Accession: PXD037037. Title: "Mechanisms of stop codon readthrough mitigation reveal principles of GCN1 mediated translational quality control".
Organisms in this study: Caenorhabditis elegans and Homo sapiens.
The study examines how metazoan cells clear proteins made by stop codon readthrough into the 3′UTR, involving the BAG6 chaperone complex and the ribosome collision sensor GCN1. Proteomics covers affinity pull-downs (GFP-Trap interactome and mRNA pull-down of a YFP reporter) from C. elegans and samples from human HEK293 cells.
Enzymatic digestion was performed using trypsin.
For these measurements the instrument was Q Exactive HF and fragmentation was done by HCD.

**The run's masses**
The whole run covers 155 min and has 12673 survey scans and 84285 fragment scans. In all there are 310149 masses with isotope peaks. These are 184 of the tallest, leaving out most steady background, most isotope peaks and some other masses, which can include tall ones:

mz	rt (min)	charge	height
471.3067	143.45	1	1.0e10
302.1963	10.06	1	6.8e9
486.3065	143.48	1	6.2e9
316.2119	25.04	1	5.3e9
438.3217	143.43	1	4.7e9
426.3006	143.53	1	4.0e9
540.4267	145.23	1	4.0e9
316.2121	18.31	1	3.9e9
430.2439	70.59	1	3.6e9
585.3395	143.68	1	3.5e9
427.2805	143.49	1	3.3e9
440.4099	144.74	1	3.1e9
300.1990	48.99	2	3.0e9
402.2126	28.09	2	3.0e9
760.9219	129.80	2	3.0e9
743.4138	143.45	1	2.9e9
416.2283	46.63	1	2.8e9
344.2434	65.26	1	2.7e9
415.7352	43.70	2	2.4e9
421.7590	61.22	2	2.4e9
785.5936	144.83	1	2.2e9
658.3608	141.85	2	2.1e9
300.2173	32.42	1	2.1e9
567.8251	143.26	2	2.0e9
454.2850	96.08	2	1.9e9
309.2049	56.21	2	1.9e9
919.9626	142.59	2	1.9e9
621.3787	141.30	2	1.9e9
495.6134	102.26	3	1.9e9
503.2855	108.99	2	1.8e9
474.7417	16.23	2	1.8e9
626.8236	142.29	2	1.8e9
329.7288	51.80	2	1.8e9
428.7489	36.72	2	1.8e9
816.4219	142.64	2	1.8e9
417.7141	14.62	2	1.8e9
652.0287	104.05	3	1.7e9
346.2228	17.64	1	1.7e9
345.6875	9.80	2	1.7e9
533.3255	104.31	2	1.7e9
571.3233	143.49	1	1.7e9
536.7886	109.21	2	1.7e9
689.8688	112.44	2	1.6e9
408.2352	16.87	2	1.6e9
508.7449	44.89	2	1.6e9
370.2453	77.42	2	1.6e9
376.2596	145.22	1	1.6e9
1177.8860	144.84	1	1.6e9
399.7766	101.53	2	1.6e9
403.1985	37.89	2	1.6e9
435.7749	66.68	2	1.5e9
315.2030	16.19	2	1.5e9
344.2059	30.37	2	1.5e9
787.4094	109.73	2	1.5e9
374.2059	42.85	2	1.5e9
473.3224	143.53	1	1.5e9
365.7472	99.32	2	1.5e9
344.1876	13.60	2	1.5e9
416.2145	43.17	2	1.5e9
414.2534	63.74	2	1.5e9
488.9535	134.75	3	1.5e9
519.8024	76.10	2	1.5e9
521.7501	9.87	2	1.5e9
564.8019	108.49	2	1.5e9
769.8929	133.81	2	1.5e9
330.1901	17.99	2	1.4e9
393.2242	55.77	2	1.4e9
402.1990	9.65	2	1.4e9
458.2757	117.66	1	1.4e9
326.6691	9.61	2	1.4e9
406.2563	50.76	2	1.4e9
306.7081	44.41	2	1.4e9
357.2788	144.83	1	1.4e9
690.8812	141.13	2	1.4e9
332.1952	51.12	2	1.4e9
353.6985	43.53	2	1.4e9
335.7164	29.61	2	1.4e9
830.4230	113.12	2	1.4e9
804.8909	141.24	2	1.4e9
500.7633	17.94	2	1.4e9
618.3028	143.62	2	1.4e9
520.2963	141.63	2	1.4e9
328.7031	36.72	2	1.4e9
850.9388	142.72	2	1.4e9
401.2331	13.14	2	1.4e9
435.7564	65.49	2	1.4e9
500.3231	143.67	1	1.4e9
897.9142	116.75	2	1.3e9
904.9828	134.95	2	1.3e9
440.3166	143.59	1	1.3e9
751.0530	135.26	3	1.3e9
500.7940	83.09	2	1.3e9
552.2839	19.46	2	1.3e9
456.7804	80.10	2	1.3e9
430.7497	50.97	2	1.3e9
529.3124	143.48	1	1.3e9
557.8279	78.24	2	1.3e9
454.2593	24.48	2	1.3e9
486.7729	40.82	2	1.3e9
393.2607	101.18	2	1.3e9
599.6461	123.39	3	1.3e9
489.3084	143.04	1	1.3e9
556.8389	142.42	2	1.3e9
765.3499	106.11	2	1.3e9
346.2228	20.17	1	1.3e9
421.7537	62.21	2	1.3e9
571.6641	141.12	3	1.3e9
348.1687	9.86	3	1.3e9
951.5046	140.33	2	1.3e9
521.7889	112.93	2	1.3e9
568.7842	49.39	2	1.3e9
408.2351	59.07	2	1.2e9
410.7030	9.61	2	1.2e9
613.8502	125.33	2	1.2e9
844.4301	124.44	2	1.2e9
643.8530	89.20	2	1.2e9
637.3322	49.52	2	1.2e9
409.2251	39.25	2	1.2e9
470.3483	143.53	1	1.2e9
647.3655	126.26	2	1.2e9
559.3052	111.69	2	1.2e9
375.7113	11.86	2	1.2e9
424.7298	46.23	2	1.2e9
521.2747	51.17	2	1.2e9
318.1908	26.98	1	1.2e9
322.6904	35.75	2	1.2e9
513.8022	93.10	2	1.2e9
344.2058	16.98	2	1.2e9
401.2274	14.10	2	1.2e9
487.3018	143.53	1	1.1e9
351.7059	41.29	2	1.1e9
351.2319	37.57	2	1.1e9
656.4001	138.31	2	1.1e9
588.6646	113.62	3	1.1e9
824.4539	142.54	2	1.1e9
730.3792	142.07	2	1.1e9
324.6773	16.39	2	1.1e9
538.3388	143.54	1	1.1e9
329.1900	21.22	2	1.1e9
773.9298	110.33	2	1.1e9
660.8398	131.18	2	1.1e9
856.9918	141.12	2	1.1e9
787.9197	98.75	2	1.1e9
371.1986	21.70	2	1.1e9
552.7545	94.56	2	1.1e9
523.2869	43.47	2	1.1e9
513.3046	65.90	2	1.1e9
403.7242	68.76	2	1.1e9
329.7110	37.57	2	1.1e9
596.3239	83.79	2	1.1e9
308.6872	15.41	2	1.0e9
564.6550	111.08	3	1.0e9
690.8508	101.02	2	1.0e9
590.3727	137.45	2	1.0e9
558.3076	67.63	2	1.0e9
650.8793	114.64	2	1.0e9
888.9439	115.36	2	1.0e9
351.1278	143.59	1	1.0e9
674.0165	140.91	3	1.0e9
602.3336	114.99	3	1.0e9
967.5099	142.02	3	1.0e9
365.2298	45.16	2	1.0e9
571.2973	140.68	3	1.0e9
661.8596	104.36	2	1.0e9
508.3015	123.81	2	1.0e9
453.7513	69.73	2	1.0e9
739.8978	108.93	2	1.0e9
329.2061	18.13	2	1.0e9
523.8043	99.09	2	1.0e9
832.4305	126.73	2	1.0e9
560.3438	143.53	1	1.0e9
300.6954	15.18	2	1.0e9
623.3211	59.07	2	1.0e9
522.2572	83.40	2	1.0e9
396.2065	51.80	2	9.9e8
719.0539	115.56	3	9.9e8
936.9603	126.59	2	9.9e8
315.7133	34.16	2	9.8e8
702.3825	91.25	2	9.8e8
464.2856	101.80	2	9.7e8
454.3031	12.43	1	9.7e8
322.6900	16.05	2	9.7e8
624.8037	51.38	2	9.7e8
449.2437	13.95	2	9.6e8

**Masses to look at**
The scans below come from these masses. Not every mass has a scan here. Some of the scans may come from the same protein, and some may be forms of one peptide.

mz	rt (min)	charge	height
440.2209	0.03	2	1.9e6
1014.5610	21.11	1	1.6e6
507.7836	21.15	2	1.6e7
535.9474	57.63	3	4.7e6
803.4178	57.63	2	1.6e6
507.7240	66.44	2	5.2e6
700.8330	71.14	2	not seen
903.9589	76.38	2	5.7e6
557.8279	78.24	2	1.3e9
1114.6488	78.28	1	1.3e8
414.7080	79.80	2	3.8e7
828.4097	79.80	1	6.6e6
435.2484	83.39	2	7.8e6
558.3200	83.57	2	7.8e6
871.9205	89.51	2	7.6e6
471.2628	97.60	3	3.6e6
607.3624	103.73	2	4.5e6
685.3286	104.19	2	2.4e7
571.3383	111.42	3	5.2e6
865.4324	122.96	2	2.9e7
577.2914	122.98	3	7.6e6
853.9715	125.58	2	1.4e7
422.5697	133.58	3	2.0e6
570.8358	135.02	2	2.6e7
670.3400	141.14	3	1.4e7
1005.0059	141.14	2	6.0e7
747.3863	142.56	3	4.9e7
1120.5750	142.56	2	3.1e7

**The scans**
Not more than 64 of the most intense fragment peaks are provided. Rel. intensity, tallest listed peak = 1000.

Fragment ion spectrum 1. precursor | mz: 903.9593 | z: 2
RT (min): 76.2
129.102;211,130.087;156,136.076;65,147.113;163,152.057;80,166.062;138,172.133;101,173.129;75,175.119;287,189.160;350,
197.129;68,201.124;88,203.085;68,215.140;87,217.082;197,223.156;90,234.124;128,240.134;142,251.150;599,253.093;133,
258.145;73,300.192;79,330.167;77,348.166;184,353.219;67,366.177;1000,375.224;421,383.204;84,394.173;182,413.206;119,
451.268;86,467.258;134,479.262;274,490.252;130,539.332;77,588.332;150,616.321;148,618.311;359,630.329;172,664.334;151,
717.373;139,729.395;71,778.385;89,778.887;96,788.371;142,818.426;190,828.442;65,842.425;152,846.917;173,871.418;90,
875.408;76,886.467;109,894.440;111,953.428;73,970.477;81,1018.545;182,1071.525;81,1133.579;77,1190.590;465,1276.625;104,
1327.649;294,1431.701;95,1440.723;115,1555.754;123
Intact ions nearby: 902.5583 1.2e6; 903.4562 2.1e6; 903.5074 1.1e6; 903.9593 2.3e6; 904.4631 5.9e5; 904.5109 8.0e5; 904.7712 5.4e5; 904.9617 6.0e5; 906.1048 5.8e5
Fragment ions: nothing assigned
Candidate peptides: unassigned

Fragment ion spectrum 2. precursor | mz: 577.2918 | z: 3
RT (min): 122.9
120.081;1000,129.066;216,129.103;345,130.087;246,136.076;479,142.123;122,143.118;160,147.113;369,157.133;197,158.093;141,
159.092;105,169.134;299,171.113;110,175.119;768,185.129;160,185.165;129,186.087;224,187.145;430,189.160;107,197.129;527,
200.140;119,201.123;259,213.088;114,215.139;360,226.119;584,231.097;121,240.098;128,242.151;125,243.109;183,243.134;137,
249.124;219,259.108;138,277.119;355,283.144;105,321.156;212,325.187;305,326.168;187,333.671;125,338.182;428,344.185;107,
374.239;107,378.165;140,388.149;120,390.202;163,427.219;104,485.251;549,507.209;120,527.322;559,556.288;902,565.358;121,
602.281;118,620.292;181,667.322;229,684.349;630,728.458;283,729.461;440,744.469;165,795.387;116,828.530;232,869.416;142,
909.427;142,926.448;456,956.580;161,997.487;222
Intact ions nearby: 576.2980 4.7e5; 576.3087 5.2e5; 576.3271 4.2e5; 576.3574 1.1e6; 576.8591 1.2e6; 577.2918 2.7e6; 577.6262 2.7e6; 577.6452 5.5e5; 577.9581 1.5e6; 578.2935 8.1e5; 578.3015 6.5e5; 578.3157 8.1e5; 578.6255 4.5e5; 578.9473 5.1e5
Fragment ions:
175.119  y1
338.182  y2
485.251  y3
556.288  y4
684.349  y5
926.448  y8
997.487  y9
215.139  b2
344.185  b3
620.292  b5
158.093  y1-NH3
321.156  y2-NH3
667.322  y5-NH3
909.427  y8-NH3
197.129  b2-H2O
326.168  b3-H2O
602.281  b5-H2O
187.145  a2
129.066  internal-AG
157.133  internal-LA-CO
185.129  internal-LA
186.087  internal-GQ
213.088  internal-TE-H2O
231.097  internal-TE
242.151  internal-LAG
243.109  internal-GGQ
243.134  internal-EL
249.124  internal-EF-CO
259.108  internal-EF-H2O
277.119  internal-EF
378.165  internal-TEF
390.202  internal-FEL
507.209  internal-TEFE
120.081  immonium F
136.076  immonium Y
Candidate peptides:
1. LTEFELAGGQQAFYR (high)
Protein: NADH dehydrogenase [ubiquinone] 1 alpha subcomplex subunit 9, mitochondrial (nduf-9, Q9N3H3)

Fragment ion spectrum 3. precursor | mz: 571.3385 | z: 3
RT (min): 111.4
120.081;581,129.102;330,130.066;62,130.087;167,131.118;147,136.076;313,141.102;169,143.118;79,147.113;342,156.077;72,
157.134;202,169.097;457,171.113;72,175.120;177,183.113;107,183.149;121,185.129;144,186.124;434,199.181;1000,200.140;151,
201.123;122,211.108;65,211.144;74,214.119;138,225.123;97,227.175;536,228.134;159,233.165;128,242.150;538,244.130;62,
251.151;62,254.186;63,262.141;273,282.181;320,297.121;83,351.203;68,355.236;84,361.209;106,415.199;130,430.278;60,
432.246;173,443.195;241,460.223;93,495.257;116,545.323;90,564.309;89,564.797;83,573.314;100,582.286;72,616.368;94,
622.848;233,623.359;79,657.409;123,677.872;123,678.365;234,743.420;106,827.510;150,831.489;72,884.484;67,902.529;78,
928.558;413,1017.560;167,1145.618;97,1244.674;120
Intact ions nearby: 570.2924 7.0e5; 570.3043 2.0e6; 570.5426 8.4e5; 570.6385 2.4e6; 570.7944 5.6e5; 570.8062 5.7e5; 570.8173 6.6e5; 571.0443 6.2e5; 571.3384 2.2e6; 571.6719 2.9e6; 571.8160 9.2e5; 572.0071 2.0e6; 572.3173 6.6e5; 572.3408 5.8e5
Fragment ions:
147.113  y1
262.141  y2
361.209  y3
432.246  y4
616.368  y6
831.489  y8
902.529  y9
1017.560  y10
1145.618  y11
573.314  y11(2+)
1244.674  y12
622.848  y12(2+)
743.420  y14(2+)
227.175  b2
129.102  y1-H2O
130.087  y1-NH3
244.130  y2-H2O
564.309  y11-H2O(2+)
564.797  y11-NH3(2+)
677.872  y13-H2O(2+)
678.365  y13-NH3(2+)
199.181  a2
355.236  internal-LLQ
Candidate peptides:
1. LLLQVQDASKAIAVDK (high)
Protein: ADP/ATP translocase (ant-1.1, O45865)

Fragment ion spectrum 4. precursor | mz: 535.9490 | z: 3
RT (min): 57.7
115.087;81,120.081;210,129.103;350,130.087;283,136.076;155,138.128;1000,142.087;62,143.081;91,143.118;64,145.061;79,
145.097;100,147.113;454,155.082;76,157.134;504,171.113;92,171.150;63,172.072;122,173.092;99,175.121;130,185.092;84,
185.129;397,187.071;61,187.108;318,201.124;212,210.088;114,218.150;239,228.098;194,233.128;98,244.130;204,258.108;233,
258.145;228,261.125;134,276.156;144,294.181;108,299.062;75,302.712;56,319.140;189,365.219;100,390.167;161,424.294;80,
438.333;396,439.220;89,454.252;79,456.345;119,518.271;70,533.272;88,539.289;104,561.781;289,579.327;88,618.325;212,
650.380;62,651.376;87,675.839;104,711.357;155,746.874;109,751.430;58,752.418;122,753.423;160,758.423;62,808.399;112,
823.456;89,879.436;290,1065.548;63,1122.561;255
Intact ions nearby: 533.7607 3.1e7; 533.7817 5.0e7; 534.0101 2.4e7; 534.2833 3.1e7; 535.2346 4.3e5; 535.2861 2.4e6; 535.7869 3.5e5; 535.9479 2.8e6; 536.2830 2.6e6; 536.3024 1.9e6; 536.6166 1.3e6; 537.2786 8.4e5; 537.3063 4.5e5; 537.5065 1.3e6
Fragment ions:
147.113  y1
294.181  y2
579.327  y4
808.399  y6
879.436  y7
1065.548  y8
533.272  y8(2+)
1122.561  y9
561.781  y9(2+)
618.325  y10(2+)
675.839  y11(2+)
711.357  y12(2+)
746.874  y13(2+)
185.129  b2
129.103  y1-H2O
130.087  y1-NH3
157.134  a2
258.108  internal-AAD
120.081  immonium F
Candidate peptides:
1. LAADIGK(cm)ANDREFK (medium)
Protein: ADP/ATP translocase (ant-1.1, O45865), if the peptide is right

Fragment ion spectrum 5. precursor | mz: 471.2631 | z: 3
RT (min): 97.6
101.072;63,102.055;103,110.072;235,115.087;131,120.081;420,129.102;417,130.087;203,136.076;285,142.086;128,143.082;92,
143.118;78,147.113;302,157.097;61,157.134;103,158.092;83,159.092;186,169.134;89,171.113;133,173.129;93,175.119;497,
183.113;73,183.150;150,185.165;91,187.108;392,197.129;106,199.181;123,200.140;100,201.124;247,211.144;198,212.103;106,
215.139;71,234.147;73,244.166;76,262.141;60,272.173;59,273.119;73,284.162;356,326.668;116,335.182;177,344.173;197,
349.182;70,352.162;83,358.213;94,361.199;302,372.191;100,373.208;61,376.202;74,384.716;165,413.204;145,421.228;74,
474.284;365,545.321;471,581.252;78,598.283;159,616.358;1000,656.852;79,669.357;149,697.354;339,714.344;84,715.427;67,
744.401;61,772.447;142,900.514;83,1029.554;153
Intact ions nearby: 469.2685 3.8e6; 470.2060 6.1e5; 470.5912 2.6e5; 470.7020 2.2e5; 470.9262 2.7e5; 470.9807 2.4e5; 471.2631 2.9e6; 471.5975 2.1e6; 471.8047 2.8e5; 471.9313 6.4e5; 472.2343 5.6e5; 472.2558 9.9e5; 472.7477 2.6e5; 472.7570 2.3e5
Fragment ions:
175.119  y1
361.199  y2
474.284  y3
545.321  y4
616.358  y5
715.427  y6
358.213  y6(2+)
772.447  y7
900.514  y8
1029.554  y9
656.852  y11(2+)
197.129  b2
697.354  b6
349.182  b6(2+)
158.092  y1-NH3
344.173  y2-NH3
183.113  b3-H2O(2+)
169.134  a2
669.357  a6
115.087  internal-AA-CO
129.102  internal-GV-CO
143.082  internal-AA
143.118  internal-VA-CO
157.097  internal-GV
171.113  internal-VA
284.162  internal-PK(cm)
413.204  internal-PK(cm)E
598.283  internal-PK(cm)EQG
101.072  immonium Q
102.055  immonium E
159.092  immonium W
Candidate peptides:
1. VPK(cm)EQGVAALWR (medium)
Protein: ADP/ATP translocase (ant-1.1, O45865), if the peptide is right

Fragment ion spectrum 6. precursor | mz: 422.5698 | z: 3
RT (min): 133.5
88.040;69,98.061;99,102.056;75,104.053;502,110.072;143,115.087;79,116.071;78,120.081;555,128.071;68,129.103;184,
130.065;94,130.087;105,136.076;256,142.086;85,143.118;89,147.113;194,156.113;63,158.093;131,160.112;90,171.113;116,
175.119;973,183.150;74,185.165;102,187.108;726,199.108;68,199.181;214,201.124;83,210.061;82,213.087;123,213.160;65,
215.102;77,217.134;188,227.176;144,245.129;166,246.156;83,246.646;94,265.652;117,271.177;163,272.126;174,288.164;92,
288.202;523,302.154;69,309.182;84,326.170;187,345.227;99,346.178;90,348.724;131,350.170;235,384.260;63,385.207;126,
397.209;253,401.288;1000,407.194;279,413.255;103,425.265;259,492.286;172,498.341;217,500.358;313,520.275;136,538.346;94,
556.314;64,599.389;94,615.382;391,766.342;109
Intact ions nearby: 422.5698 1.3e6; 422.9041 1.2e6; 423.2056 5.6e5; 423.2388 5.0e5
Fragment ions:
175.119  y1
288.202  y2
401.288  y3
500.358  y4
615.382  y5
350.170  b2
407.194  b3
520.275  b4
766.342  b6
158.093  y1-NH3
271.177  y2-NH3
384.260  y3-NH3
143.118  internal-GI-CO
171.113  internal-GI
185.165  internal-VL-CO
187.108  internal-DV-CO
199.181  internal-LI-CO
213.160  internal-VL
215.102  internal-DV
227.176  internal-LI
302.154  internal-GIM
88.040  immonium D
104.053  immonium M
136.076  immonium Y
Candidate peptides:
1. YK(cm)GIMDVLIR (medium)
Protein: ADP/ATP translocase (ant-1.1, O45865), if the peptide is right

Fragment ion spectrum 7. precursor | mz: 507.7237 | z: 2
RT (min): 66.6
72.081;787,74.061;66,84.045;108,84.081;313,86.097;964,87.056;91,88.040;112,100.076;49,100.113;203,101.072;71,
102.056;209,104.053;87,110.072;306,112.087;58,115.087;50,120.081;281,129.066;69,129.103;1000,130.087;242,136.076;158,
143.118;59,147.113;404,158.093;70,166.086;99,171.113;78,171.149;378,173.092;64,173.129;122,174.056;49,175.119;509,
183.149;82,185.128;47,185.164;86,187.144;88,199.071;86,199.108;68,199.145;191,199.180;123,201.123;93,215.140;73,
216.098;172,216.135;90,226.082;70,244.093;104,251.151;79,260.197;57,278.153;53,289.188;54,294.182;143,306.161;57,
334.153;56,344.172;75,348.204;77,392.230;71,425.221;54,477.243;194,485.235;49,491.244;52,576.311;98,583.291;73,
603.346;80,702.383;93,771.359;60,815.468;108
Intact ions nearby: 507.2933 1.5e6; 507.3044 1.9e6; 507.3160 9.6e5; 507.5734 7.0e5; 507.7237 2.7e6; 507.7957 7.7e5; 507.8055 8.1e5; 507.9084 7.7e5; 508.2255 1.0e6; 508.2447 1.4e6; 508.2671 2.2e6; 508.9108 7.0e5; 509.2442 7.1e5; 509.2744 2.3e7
Fragment ions:
147.113  y1
294.182  y2
425.221  y3
583.291  y5
771.359  y7
244.093  b2
129.103  y1-H2O
130.087  y1-NH3
226.082  b2-H2O
87.056  a1
216.098  a2
84.045  immonium E-H2O
84.081  immonium K-NH3
102.056  immonium E
104.053  immonium M
120.081  immonium F
Candidate peptides:
1. NEGMSAMFK (high)
Protein: ADP/ATP translocase (ant-1.1, O45865)

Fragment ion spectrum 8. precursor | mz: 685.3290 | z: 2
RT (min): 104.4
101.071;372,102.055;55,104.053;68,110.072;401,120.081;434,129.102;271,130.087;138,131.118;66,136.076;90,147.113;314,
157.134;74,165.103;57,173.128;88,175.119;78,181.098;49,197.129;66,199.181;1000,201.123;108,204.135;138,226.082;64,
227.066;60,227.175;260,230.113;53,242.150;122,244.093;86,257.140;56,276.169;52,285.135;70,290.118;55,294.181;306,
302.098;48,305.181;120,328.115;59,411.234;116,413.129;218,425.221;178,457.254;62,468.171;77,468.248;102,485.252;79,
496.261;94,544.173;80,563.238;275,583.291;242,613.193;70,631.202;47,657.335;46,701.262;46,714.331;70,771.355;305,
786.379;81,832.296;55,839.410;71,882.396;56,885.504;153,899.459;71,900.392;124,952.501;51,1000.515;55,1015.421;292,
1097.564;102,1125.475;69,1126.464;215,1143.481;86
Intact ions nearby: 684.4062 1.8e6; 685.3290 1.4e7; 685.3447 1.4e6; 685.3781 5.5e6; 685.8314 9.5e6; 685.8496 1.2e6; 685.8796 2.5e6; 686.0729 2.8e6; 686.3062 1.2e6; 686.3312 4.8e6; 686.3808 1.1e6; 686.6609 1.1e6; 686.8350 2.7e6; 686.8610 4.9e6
Compared with scan 7, this peptide measures about 355.21 Da heavier. Recurring here: scan 7's y1, y2, y3, y5 and y7.
Fragment ions:
147.113  y1
294.181  y2
425.221  y3
496.261  y4
583.291  y5
714.331  y6
771.355  y7
900.392  y8
1015.421  y9
1143.481  y10
227.175  b2
129.102  y1-H2O
130.087  y1-NH3
276.169  y2-H2O
1125.475  y10-H2O
1126.464  y10-NH3
563.238  y10-H2O(2+)
199.181  a2
242.150  internal-IQ
244.093  internal-QN(deam)
290.118  internal-MSA
302.098  internal-N(deam)EG
101.071  immonium Q
102.055  immonium E
104.053  immonium M
120.081  immonium F
Candidate peptides:
1. IIQN(deam)EGMSAMFK (high)
Protein: ADP/ATP translocase (ant-1.1, O45865)

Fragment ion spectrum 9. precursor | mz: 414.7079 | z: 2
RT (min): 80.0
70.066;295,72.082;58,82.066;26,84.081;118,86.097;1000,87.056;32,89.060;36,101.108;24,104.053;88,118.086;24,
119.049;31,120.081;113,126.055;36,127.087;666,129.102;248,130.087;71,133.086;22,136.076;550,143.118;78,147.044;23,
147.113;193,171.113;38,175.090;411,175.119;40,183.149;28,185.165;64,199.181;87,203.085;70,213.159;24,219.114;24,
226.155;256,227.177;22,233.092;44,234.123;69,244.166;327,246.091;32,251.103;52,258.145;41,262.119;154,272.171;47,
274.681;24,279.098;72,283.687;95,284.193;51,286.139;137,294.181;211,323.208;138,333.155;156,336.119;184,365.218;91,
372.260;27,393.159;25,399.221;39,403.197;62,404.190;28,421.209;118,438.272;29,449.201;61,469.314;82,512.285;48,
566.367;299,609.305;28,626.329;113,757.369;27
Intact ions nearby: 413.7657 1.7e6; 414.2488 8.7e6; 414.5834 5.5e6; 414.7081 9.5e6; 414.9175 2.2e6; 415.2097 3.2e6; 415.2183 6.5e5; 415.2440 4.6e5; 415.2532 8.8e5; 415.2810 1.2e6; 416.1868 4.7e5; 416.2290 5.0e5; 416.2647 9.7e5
Fragment ions:
147.113  y1
294.181  y2
365.218  y3
512.285  y4
626.329  y5
757.369  y6
203.085  b2
129.102  y1-H2O
130.087  y1-NH3
609.305  y5-NH3
175.090  a2
84.081  immonium K-NH3
87.056  immonium N
101.108  immonium K
104.053  immonium M
120.081  immonium F
Candidate peptides:
1. AMNFAFK (fairly high)
Protein: ADP/ATP translocase (ant-1.1, O45865)

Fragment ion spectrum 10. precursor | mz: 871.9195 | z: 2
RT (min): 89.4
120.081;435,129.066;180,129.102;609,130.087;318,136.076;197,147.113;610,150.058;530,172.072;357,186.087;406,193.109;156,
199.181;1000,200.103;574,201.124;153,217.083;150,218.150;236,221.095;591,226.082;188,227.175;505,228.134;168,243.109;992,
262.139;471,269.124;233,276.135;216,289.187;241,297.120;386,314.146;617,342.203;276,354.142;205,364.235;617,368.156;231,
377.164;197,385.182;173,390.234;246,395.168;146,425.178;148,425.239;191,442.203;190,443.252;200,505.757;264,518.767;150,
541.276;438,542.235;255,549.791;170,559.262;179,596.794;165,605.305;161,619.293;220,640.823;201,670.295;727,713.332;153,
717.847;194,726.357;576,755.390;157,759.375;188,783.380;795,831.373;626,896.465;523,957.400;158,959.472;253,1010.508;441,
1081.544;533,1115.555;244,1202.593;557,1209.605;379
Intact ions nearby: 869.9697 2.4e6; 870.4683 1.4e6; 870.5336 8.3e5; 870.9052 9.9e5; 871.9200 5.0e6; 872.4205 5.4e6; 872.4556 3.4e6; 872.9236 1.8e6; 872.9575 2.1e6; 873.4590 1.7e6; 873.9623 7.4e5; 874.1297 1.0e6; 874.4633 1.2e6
Fragment ions:
150.058  y1
221.095  y2
276.135  b2
542.235  b4
670.295  b5
783.380  b6
896.465  b7
1010.508  b8
505.757  b8(2+)
1081.544  b9
541.276  b9(2+)
1209.605  b10
605.305  b10(2+)
640.823  b11(2+)
726.357  b13(2+)
596.794  b10-NH3(2+)
717.847  b13-NH3(2+)
755.390  a6
200.103  internal-GAA
243.109  internal-ANG
314.146  internal-NAQ
385.182  internal-NAQA
395.168  internal-QEH
120.081  immonium F
Candidate peptides:
1. FQEHQLLNAQANGAAM (high)
Protein: Isoform b of Mitochondrial import inner membrane translocase subunit Tim9 (tin-9.1, Q17754-2)
Likely also present: LLDTVSGVKPDELDDK/2 at m/z 872.46, with y1 147.113, b2 227.175, y2 262.139, b3 342.203, y3 377.164, b4 443.252, y5 619.293, y7 831.373, y8 959.472, y10 1115.555, y11 1202.593

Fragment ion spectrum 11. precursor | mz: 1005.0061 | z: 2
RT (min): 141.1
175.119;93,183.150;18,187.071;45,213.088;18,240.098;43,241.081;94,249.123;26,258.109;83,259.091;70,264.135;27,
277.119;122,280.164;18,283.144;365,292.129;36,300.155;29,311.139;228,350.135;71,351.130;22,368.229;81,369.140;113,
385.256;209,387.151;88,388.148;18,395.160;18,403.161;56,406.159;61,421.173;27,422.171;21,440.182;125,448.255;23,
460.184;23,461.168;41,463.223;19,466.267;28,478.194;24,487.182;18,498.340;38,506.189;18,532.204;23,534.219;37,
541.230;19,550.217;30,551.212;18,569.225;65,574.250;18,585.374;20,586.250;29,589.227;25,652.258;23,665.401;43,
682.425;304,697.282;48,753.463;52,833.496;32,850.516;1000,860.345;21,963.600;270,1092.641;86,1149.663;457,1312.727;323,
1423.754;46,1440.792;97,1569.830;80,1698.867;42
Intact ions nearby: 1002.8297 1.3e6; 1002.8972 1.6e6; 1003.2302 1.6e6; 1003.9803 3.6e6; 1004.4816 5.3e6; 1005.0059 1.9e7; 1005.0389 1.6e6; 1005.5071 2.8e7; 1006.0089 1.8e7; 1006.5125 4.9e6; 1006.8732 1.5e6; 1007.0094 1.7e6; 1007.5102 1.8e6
Fragment ions:
175.119  y1
385.256  y3
498.340  y4
585.374  y5
682.425  y6
753.463  y7
850.516  y8
963.600  y9
1092.641  y10
1149.663  y11
1312.727  y12
1440.792  y13
1569.830  y14
1698.867  y15
311.139  b2
440.182  b3
569.225  b4
697.282  b5
860.345  b6
368.229  y3-NH3
665.401  y6-NH3
833.496  y8-NH3
1423.754  y13-NH3
422.171  b3-H2O
551.212  b4-H2O
283.144  a2
541.230  a4
187.071  internal-GE
240.098  internal-EQ-H2O
241.081  internal-EE-H2O
249.123  internal-FE-CO
258.109  internal-EQ
259.091  internal-EE
264.135  internal-QY-CO
277.119  internal-FE
292.129  internal-QY
300.155  internal-GEL
350.135  internal-YGE
369.140  internal-EEQ-H2O
387.151  internal-EEQ
388.148  internal-FEE-H2O
403.161  internal-EQY-H2O
406.159  internal-FEE
421.173  internal-EQY
463.223  internal-YGEL
466.267  internal-PAPSL
478.194  internal-EQYG
534.219  internal-FEEQ
550.217  internal-EEQY
Candidate peptides:
1. YFEEQYGELPAPSLPLR (high)
Protein: NADH dehydrogenase [ubiquinone] 1 alpha subcomplex subunit 9, mitochondrial (nduf-9, Q9N3H3)

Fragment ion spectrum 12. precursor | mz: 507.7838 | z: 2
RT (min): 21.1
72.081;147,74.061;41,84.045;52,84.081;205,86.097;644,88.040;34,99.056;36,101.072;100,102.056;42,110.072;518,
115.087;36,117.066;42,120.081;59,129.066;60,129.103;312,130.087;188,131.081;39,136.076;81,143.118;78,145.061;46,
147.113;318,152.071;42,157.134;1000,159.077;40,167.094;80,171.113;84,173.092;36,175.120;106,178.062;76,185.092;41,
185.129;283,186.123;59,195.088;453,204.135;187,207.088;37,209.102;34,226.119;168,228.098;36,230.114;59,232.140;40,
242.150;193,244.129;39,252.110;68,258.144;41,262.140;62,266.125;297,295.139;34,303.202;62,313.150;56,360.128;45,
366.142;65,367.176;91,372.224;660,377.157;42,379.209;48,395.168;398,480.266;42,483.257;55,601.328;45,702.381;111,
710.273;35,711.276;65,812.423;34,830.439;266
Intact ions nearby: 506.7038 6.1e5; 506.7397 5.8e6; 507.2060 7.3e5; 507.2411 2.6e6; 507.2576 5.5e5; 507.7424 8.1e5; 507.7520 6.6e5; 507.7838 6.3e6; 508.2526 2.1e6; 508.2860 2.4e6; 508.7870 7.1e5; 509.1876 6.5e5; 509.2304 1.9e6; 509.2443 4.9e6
Fragment ions:
147.113  y1
372.224  y3
601.328  y5
702.381  y6
830.439  y8
185.129  b2
242.150  b3
129.103  y1-H2O
130.087  y1-NH3
258.144  y2-NH3
483.257  y4-NH3
812.423  y8-H2O
157.134  a2
129.066  internal-GA
143.118  internal-LG-CO
171.113  internal-LG
173.092  internal-AT
226.119  internal-QP
230.114  internal-TQ
74.061  immonium T
84.045  immonium Q-NH3
84.081  immonium K-NH3
86.097  immonium L/I
101.072  immonium Q
Candidate peptides:
1. ALGATTQPQK (high)
Protein: NADH dehydrogenase [ubiquinone] 1 alpha subcomplex subunit 9, mitochondrial (nduf-9, Q9N3H3)

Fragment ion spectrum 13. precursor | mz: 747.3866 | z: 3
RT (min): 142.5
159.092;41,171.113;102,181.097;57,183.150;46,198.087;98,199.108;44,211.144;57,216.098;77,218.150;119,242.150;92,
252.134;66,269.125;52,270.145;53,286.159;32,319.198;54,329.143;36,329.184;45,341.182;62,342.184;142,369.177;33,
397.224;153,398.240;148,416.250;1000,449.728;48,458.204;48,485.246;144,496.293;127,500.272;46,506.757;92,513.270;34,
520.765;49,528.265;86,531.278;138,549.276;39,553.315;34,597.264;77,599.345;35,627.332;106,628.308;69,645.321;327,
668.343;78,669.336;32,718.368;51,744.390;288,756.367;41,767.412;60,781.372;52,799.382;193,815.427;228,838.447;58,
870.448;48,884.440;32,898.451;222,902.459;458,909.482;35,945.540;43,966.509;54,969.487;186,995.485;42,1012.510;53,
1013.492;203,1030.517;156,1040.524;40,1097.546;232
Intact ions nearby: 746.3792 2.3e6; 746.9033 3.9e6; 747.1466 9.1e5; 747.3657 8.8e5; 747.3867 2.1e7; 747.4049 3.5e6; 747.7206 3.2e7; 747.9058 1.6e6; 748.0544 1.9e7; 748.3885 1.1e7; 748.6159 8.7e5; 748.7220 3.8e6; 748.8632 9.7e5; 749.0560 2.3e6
Fragment ions:
218.150  y2
319.198  y3
416.250  y4
531.278  y5
645.321  y6
744.390  y7
815.427  y8
902.459  y9
1030.517  y10
342.184  b3
528.265  b4
627.332  b5
799.382  b7
898.451  b8
969.487  b9
1040.524  b10
1097.546  b11
398.240  y4-H2O
513.270  y5-H2O
884.440  y9-H2O
1012.510  y10-H2O
1013.492  y10-NH3
506.757  y10-H2O(2+)
781.372  b7-H2O
500.272  a4
171.113  internal-VA
181.097  internal-PT-H2O
183.150  internal-PI-CO
198.087  internal-QS-H2O
199.108  internal-PT
211.144  internal-PI
216.098  internal-QS
242.150  internal-IQ
252.134  internal-PTA-H2O
270.145  internal-PTA
329.143  internal-VND
329.184  internal-IQS
397.224  internal-PIW
458.204  internal-WVGD
496.293  internal-PIWV
553.315  internal-PIWVG
668.343  internal-PIWVGD
159.092  immonium W
Candidate peptides:
1. MPIWVGDVAAGIQSAVNDPTAK (high)
Protein: NADH dehydrogenase [ubiquinone] 1 alpha subcomplex subunit 9, mitochondrial (nduf-9, Q9N3H3)

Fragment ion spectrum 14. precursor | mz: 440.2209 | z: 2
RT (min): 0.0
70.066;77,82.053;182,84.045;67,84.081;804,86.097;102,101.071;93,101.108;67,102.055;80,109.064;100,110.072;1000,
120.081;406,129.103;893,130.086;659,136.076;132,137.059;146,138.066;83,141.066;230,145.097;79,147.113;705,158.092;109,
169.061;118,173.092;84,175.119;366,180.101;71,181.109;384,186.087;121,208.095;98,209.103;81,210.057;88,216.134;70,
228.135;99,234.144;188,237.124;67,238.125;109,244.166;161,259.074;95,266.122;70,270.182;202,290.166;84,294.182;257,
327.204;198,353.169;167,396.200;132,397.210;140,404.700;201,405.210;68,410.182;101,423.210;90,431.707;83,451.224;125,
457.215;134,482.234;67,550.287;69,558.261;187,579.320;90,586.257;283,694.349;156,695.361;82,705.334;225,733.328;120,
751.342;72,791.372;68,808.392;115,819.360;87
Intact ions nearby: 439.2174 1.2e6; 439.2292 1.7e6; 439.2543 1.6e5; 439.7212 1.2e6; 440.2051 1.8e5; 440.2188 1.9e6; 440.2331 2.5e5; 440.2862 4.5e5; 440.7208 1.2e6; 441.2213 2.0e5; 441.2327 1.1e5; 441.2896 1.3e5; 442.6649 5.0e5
Fragment ions:
147.113  y1
294.182  y2
579.320  y4
290.166  y4(2+)
694.349  y5
808.392  y6
404.700  y6(2+)
186.087  b2
457.215  b4
586.257  b5
733.328  b6
129.103  y1-H2O
130.086  y1-NH3
405.210  y3-H2O
791.372  y6-NH3
169.061  b2-NH3
158.092  a2
558.261  a5
705.334  a6
431.707  parent-NH3(2+)
84.045  immonium E-H2O
84.081  immonium K-NH3
101.108  immonium K
102.055  immonium E
120.081  immonium F
Candidate peptides:
1. ANDREFK (high)
Protein: ADP/ATP translocase (ant-1.1, O45865)

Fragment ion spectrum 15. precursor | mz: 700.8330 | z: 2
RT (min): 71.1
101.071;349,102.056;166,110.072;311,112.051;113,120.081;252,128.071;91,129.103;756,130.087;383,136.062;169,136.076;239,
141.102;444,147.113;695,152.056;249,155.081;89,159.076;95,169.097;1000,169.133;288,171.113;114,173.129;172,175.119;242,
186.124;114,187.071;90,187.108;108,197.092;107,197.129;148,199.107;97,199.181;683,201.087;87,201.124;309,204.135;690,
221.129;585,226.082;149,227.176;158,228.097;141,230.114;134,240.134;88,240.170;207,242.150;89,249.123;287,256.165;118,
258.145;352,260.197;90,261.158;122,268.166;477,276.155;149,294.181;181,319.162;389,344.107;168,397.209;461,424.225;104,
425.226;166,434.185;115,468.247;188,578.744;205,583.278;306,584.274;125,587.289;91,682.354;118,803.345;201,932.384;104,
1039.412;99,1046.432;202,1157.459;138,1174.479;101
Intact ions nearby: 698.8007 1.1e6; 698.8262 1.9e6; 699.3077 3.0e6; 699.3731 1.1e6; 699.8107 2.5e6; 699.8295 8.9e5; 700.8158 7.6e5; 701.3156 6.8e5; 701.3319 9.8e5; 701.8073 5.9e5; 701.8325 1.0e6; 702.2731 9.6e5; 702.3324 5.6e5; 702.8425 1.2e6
Relative to scan 8, this peptide measures about 31.01 Da heavier. Shared peaks include scan 8's b2, y1, y2 and y3. Shifted by that mass: that scan's y9 to 1046.432, y10 to 1174.479.
Fragment ions:
147.113  y1
294.181  y2
425.226  y3
803.345  y7
932.384  y8
1046.432  y9
1174.479  y10
227.176  b2
129.103  y1-H2O
130.087  y1-NH3
1157.459  y10-NH3
578.744  y10-H2O(2+)
199.181  a2
101.071  immonium Q
102.056  immonium E
120.081  immonium F
Candidate peptides:
1. IIQNEGM(diox)SAMFK (fairly high)
Protein: ADP/ATP translocase (ant-1.1, O45865)

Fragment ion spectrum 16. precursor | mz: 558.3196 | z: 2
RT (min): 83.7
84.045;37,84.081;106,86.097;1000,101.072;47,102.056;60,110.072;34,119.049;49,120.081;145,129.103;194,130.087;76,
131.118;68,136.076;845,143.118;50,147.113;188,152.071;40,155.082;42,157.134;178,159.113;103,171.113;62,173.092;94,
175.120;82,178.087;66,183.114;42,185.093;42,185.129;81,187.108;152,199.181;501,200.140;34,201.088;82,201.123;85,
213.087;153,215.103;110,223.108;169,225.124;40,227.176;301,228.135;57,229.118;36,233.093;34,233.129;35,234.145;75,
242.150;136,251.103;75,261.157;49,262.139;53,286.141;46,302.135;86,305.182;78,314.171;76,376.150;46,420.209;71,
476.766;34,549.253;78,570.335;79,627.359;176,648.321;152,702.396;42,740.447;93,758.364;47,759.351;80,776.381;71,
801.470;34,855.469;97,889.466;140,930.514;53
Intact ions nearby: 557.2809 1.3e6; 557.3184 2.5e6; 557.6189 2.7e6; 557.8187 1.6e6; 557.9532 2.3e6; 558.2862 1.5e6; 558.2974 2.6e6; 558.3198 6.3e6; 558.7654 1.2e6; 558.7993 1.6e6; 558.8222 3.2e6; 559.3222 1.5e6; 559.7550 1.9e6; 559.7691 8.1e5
Against scan 3, the neutral mass is about 596.37 Da lighter. The peaks in common include that scan's b2 and y1. Shifted by that mass: that scan's y11 to 549.253 (y5 here), y12 to 648.321 (y6 here).
Fragment ions:
147.113  y1
234.145  y2
305.182  y3
420.209  y4
549.253  y5
648.321  y6
776.381  y7
889.466  y8
227.176  b2
129.103  y1-H2O
130.087  y1-NH3
758.364  y7-H2O
759.351  y7-NH3
199.181  a2
84.045  immonium Q-NH3
84.081  immonium K-NH3
86.097  immonium L/I
101.072  immonium Q
Candidate peptides:
1. LLLQVQ(deam)DASK (high)
Protein: ADP/ATP translocase (ant-1.1, O45865)

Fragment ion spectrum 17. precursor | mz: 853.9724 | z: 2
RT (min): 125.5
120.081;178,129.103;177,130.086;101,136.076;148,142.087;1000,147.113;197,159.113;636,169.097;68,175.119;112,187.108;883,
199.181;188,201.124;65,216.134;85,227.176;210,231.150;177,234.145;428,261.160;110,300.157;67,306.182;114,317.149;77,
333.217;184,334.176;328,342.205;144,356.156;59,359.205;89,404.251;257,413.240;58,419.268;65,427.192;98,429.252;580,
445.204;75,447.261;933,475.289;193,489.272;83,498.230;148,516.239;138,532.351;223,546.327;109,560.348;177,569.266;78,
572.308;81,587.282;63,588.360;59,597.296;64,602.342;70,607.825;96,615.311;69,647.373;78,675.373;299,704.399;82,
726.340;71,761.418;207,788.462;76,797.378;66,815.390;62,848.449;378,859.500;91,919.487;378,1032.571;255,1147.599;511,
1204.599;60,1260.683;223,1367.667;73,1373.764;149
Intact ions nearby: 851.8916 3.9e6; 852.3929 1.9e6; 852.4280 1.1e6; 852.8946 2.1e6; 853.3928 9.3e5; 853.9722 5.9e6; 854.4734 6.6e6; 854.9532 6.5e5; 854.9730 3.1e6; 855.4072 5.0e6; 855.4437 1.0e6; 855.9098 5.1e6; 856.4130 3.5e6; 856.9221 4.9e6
Fragment ions:
147.113  y1
234.145  y2
333.217  y3
404.251  y4
475.289  y5
546.327  y6
647.373  y7
704.399  y8
761.418  y9
848.449  y10
919.487  y11
1032.571  y12
1147.599  y13
1260.683  y14
1373.764  y15
334.176  b2
447.261  b3
560.348  b4
675.373  b5
788.462  b6
859.500  b7
129.103  y1-H2O
130.086  y1-NH3
216.134  y2-H2O
317.149  b2-NH3
429.252  b3-H2O
572.308  b11-H2O(2+)
607.825  b12-H2O(2+)
159.113  a1
306.182  a2
419.268  a3
532.351  a4
169.097  internal-VS-H2O
187.108  internal-VS
199.181  internal-LI-CO
227.176  internal-LI
261.160  internal-FL
300.157  internal-DLA
342.205  internal-LID
413.240  internal-IDLA
489.272  internal-FLID
120.081  immonium F
Candidate peptides:
1. K(cm)FLIDLASGGTAAAVSK (medium)
Protein: ADP/ATP translocase (ant-1.1, O45865), if the peptide is right

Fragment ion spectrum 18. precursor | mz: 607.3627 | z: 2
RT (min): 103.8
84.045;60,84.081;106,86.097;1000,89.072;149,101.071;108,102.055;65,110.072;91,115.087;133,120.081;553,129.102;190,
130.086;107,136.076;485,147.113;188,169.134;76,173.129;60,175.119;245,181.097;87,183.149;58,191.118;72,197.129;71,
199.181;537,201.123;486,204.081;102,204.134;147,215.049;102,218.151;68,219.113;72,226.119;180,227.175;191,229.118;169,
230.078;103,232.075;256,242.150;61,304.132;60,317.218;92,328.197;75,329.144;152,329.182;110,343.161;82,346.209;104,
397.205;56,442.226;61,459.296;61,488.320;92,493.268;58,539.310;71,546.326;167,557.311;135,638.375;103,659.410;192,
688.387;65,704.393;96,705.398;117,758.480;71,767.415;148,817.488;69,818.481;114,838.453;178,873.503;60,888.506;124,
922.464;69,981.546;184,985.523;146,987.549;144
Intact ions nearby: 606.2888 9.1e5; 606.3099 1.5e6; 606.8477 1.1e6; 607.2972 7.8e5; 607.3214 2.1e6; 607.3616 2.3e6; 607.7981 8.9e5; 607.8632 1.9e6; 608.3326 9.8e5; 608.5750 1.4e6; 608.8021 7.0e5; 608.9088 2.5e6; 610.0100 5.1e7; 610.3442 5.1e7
Fragment ions:
147.113  y1
218.151  y2
346.209  y3
459.296  y4
546.326  y5
659.410  y6
758.480  y7
873.503  y8
987.549  y9
227.175  b2
129.102  y1-H2O
130.086  y1-NH3
201.123  y2-NH3
328.197  y3-H2O
329.182  y3-NH3
199.181  a2
329.144  internal-NDV
343.161  internal-LND
84.045  immonium Q-NH3
84.081  immonium K-NH3
86.097  immonium L/I
101.071  immonium Q
Candidate peptides:
1. ILNDVISIQAK (high)
Protein: protein-histidine N-methyltransferase (set-27, Q9BL48)
Likely also present: DIFAEVNHIR/2 at m/z 607.32, with y1 175.119, b2 229.118, y4 539.310, y5 638.375, y6 767.415, y7 838.453, y8 985.523

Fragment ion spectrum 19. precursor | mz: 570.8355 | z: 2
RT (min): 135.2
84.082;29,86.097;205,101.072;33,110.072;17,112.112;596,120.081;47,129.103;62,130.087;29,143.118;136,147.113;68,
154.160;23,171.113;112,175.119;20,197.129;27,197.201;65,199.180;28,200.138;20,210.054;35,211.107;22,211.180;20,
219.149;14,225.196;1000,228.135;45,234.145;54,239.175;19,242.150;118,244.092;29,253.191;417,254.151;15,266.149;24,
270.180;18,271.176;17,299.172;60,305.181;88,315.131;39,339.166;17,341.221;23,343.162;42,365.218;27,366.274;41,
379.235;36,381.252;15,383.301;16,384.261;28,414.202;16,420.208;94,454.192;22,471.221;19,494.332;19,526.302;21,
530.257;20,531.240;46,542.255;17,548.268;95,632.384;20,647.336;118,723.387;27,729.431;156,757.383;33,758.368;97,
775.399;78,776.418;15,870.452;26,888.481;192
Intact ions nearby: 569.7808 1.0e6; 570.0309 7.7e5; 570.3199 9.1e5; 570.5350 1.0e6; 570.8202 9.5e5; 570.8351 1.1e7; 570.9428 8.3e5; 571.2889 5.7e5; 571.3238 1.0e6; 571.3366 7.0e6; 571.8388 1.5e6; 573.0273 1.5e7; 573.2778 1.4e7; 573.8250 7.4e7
Relative to scan 16, the neutral mass is about 25.03 Da heavier. The peaks in common include scan 16's y1, y2, y3 and y4.
Fragment ions:
147.113  y1
234.145  y2
305.181  y3
420.208  y4
548.268  y5
647.336  y6
775.399  y7
888.481  y8
253.191  b2
366.274  b3
494.332  b4
129.103  y1-H2O
130.087  y1-NH3
530.257  y5-H2O
531.240  y5-NH3
757.383  y7-H2O
758.368  y7-NH3
112.112  a1
225.196  a2
200.138  internal-QV-CO
228.135  internal-QV
242.150  internal-LQ
244.092  internal-QD
315.131  internal-QDA
341.221  internal-LQV
343.162  internal-VQD
414.202  internal-VQDA
471.221  internal-QVQD
84.082  immonium K-NH3
86.097  immonium L/I
101.072  immonium Q
Candidate peptides:
1. (+26)-LLLQVQDASK (fairly high)
Protein: ADP/ATP translocase (ant-1.1, O45865)

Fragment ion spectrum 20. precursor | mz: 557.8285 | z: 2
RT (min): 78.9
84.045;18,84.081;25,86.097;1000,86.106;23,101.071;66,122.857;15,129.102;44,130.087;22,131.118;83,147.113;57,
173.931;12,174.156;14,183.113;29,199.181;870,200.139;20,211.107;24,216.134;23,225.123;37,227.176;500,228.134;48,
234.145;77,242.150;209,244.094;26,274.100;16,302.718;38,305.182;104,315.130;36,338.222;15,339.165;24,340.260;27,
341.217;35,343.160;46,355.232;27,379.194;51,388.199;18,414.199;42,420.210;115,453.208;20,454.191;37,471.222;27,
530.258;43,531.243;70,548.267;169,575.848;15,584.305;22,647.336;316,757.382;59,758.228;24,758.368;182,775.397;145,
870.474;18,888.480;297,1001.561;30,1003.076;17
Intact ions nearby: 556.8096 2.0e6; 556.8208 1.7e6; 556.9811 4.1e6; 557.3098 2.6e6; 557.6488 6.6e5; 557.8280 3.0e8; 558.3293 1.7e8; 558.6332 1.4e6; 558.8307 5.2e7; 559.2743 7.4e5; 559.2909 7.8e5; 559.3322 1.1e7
Compared with scan 16, the neutral mass is about 0.98 Da lighter. Recurring here: that scan's b2, y1, y2, y3 and y4. Shifted by that mass: scan 16's y5 to 548.267, y6 to 647.336, y7 to 775.397, y8 to 888.480.
Fragment ions:
147.113  y1
234.145  y2
305.182  y3
420.210  y4
548.267  y5
647.336  y6
775.397  y7
388.199  y7(2+)
888.480  y8
1001.561  y9
227.176  b2
340.260  b3
129.102  y1-H2O
130.087  y1-NH3
216.134  y2-H2O
530.258  y5-H2O
531.243  y5-NH3
757.382  y7-H2O
758.368  y7-NH3
379.194  y7-H2O(2+)
870.474  y8-H2O
199.181  a2
200.139  internal-QV-CO
228.134  internal-QV
242.150  internal-LQ
244.094  internal-QD
315.130  internal-QDA
341.217  internal-LQV
343.160  internal-VQD
355.232  internal-LLQ
414.199  internal-VQDA
471.222  internal-QVQD
84.045  immonium Q-NH3
84.081  immonium K-NH3
86.097  immonium L/I
101.071  immonium Q
Candidate peptides:
1. LLLQVQDASK (high)
Protein: ADP/ATP translocase (ant-1.1, O45865)

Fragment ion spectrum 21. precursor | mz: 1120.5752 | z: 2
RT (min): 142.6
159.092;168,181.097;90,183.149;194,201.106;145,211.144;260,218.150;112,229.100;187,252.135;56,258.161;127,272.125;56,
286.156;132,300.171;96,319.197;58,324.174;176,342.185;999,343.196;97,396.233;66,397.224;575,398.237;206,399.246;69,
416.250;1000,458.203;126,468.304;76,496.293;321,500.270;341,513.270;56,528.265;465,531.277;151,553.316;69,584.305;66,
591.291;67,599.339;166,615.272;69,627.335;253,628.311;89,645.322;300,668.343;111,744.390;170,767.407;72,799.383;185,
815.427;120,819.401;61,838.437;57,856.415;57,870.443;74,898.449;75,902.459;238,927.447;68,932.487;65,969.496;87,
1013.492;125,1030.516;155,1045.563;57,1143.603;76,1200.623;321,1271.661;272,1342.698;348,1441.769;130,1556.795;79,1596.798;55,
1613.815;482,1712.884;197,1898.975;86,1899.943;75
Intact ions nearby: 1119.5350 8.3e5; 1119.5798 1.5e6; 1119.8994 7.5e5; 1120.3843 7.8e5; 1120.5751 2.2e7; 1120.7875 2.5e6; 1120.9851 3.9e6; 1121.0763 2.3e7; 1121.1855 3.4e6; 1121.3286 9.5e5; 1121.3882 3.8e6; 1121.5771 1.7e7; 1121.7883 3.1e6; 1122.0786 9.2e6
The same neutral mass as scan 13, in a different charge state and at about the same time. Recurring here: that scan's y3, y4, y5, y6, y7, y8, y9 and y10.
Fragment ions:
218.150  y2
319.197  y3
416.250  y4
531.277  y5
645.322  y6
744.390  y7
815.427  y8
902.459  y9
1030.516  y10
1143.603  y11
1200.623  y12
1271.661  y13
1342.698  y14
1441.769  y15
1556.795  y16
1613.815  y17
1712.884  y18
1898.975  y19
229.100  b2
342.185  b3
528.265  b4
627.335  b5
799.383  b7
898.449  b8
969.496  b9
398.237  y4-H2O
513.270  y5-H2O
1013.492  y10-NH3
1596.798  y17-NH3
324.174  b3-H2O
201.106  a2
500.270  a4
599.339  a5
183.149  internal-PI-CO
211.144  internal-PI
258.161  internal-WV-CO
272.125  internal-VGD
286.156  internal-WV
300.171  internal-IW
397.224  internal-PIW
458.203  internal-WVGD
496.293  internal-PIWV
553.316  internal-PIWVG
668.343  internal-PIWVGD
159.092  immonium W
Candidate peptides:
1. MPIWVGDVAAGIQSAVNDPTAK (high)
Protein: NADH dehydrogenase [ubiquinone] 1 alpha subcomplex subunit 9, mitochondrial (nduf-9, Q9N3H3)

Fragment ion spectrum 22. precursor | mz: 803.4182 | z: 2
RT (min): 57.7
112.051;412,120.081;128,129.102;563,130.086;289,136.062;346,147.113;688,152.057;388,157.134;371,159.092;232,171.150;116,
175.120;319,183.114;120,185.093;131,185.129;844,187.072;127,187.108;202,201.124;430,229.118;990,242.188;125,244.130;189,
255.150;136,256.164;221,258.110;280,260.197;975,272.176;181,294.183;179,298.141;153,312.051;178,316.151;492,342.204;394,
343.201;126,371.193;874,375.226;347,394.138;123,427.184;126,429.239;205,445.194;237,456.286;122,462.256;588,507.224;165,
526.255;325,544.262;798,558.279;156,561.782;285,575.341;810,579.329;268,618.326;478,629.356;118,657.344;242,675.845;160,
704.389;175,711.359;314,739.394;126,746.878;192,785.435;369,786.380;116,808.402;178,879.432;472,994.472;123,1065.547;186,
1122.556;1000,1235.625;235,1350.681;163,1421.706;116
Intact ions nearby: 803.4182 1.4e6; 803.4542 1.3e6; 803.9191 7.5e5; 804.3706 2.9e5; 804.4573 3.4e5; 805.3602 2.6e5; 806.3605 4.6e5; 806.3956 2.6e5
Compared with scan 14, this peptide measures about 726.39 Da heavier. Recurring here: that scan's y1, y2, y4 and y6.
Fragment ions:
147.113  y1
294.183  y2
579.329  y4
808.402  y6
879.432  y7
1065.547  y8
1122.556  y9
561.782  y9(2+)
1235.625  y10
618.326  y10(2+)
1350.681  y11
675.845  y11(2+)
1421.706  y12
711.359  y12(2+)
746.878  y13(2+)
185.129  b2
256.164  b3
371.193  b4
129.102  y1-H2O
130.086  y1-NH3
157.134  a2
343.201  a4
258.110  internal-AAD
120.081  immonium F
Candidate peptides:
1. LAADIGK(cm)ANDREFK (medium)
Protein: ADP/ATP translocase (ant-1.1, O45865), if the peptide is right

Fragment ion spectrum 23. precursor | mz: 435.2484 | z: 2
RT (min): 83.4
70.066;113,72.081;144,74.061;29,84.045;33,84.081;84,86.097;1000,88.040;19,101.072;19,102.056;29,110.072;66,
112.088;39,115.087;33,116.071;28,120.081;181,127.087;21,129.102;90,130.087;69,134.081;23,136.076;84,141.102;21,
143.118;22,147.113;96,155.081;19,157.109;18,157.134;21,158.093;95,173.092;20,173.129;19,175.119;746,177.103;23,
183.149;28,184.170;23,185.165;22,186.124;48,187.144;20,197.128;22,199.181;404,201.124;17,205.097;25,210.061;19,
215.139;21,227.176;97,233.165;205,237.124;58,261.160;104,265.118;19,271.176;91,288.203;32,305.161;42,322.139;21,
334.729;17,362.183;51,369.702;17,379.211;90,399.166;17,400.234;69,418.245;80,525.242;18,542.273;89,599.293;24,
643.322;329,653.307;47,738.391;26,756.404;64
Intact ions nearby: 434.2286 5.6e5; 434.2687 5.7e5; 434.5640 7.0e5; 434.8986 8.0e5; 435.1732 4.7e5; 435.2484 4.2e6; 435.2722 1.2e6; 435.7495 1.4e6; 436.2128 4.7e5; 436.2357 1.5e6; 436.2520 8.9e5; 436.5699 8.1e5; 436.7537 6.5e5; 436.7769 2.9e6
Fragment ions: nothing assigned
Candidate peptides: no peptide assigned

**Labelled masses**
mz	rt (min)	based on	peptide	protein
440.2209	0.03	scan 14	ANDREFK	ant-1.1
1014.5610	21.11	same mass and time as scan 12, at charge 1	ALGATTQPQK	nduf-9
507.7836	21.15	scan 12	ALGATTQPQK	nduf-9
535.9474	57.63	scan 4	LAADIGK(cm)ANDREFK (uncertain)	ant-1.1, if the peptide is right
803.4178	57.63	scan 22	LAADIGK(cm)ANDREFK (uncertain)	ant-1.1, if the peptide is right
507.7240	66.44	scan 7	NEGMSAMFK	ant-1.1
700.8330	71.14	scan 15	IIQNEGM(diox)SAMFK	ant-1.1
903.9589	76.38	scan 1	unassigned	-
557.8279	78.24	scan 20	LLLQVQDASK	ant-1.1
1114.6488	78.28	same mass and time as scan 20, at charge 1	LLLQVQDASK	ant-1.1
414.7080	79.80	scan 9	AMNFAFK	ant-1.1
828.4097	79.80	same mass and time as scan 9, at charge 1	AMNFAFK	ant-1.1
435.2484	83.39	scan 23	unassigned	-
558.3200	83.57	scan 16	LLLQVQ(deam)DASK	ant-1.1
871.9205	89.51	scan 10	FQEHQLLNAQANGAAM	tin-9.1
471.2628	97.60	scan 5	VPK(cm)EQGVAALWR (uncertain)	ant-1.1, if the peptide is right
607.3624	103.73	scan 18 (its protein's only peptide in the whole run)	ILNDVISIQAK	set-27 (rests on one peptide)
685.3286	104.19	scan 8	IIQN(deam)EGMSAMFK	ant-1.1
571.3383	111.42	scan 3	LLLQVQDASKAIAVDK	ant-1.1
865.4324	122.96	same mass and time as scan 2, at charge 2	LTEFELAGGQQAFYR	nduf-9
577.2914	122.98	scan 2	LTEFELAGGQQAFYR	nduf-9
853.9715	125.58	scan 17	K(cm)FLIDLASGGTAAAVSK (uncertain)	ant-1.1, if the peptide is right
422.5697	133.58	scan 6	YK(cm)GIMDVLIR (uncertain)	ant-1.1, if the peptide is right
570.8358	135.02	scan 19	(+26)-LLLQVQDASK	ant-1.1
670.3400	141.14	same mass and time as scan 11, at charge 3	YFEEQYGELPAPSLPLR	nduf-9
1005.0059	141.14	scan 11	YFEEQYGELPAPSLPLR	nduf-9
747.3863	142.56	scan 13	MPIWVGDVAAGIQSAVNDPTAK	nduf-9
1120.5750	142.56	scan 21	MPIWVGDVAAGIQSAVNDPTAK	nduf-9

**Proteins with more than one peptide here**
- Scans 2, 11, 12, 13 and 21: 4 peptides of NADH dehydrogenase [ubiquinone] 1 alpha subcomplex subunit 9, mitochondrial (nduf-9, Q9N3H3). These scans cover residues 175-184, 254-275, 369-383 and 388-404 of its 431 residues.
- Scans 3, 7, 8, 9, 14, 15, 16, 19 and 20: 6 peptides of ADP/ATP translocase (ant-1.1, O45865). These scans cover residues 38-53, 90-96, 152-158 and 263-274 of its 300 residues. Scans 4, 5, 6, 17 and 22 may belong here too.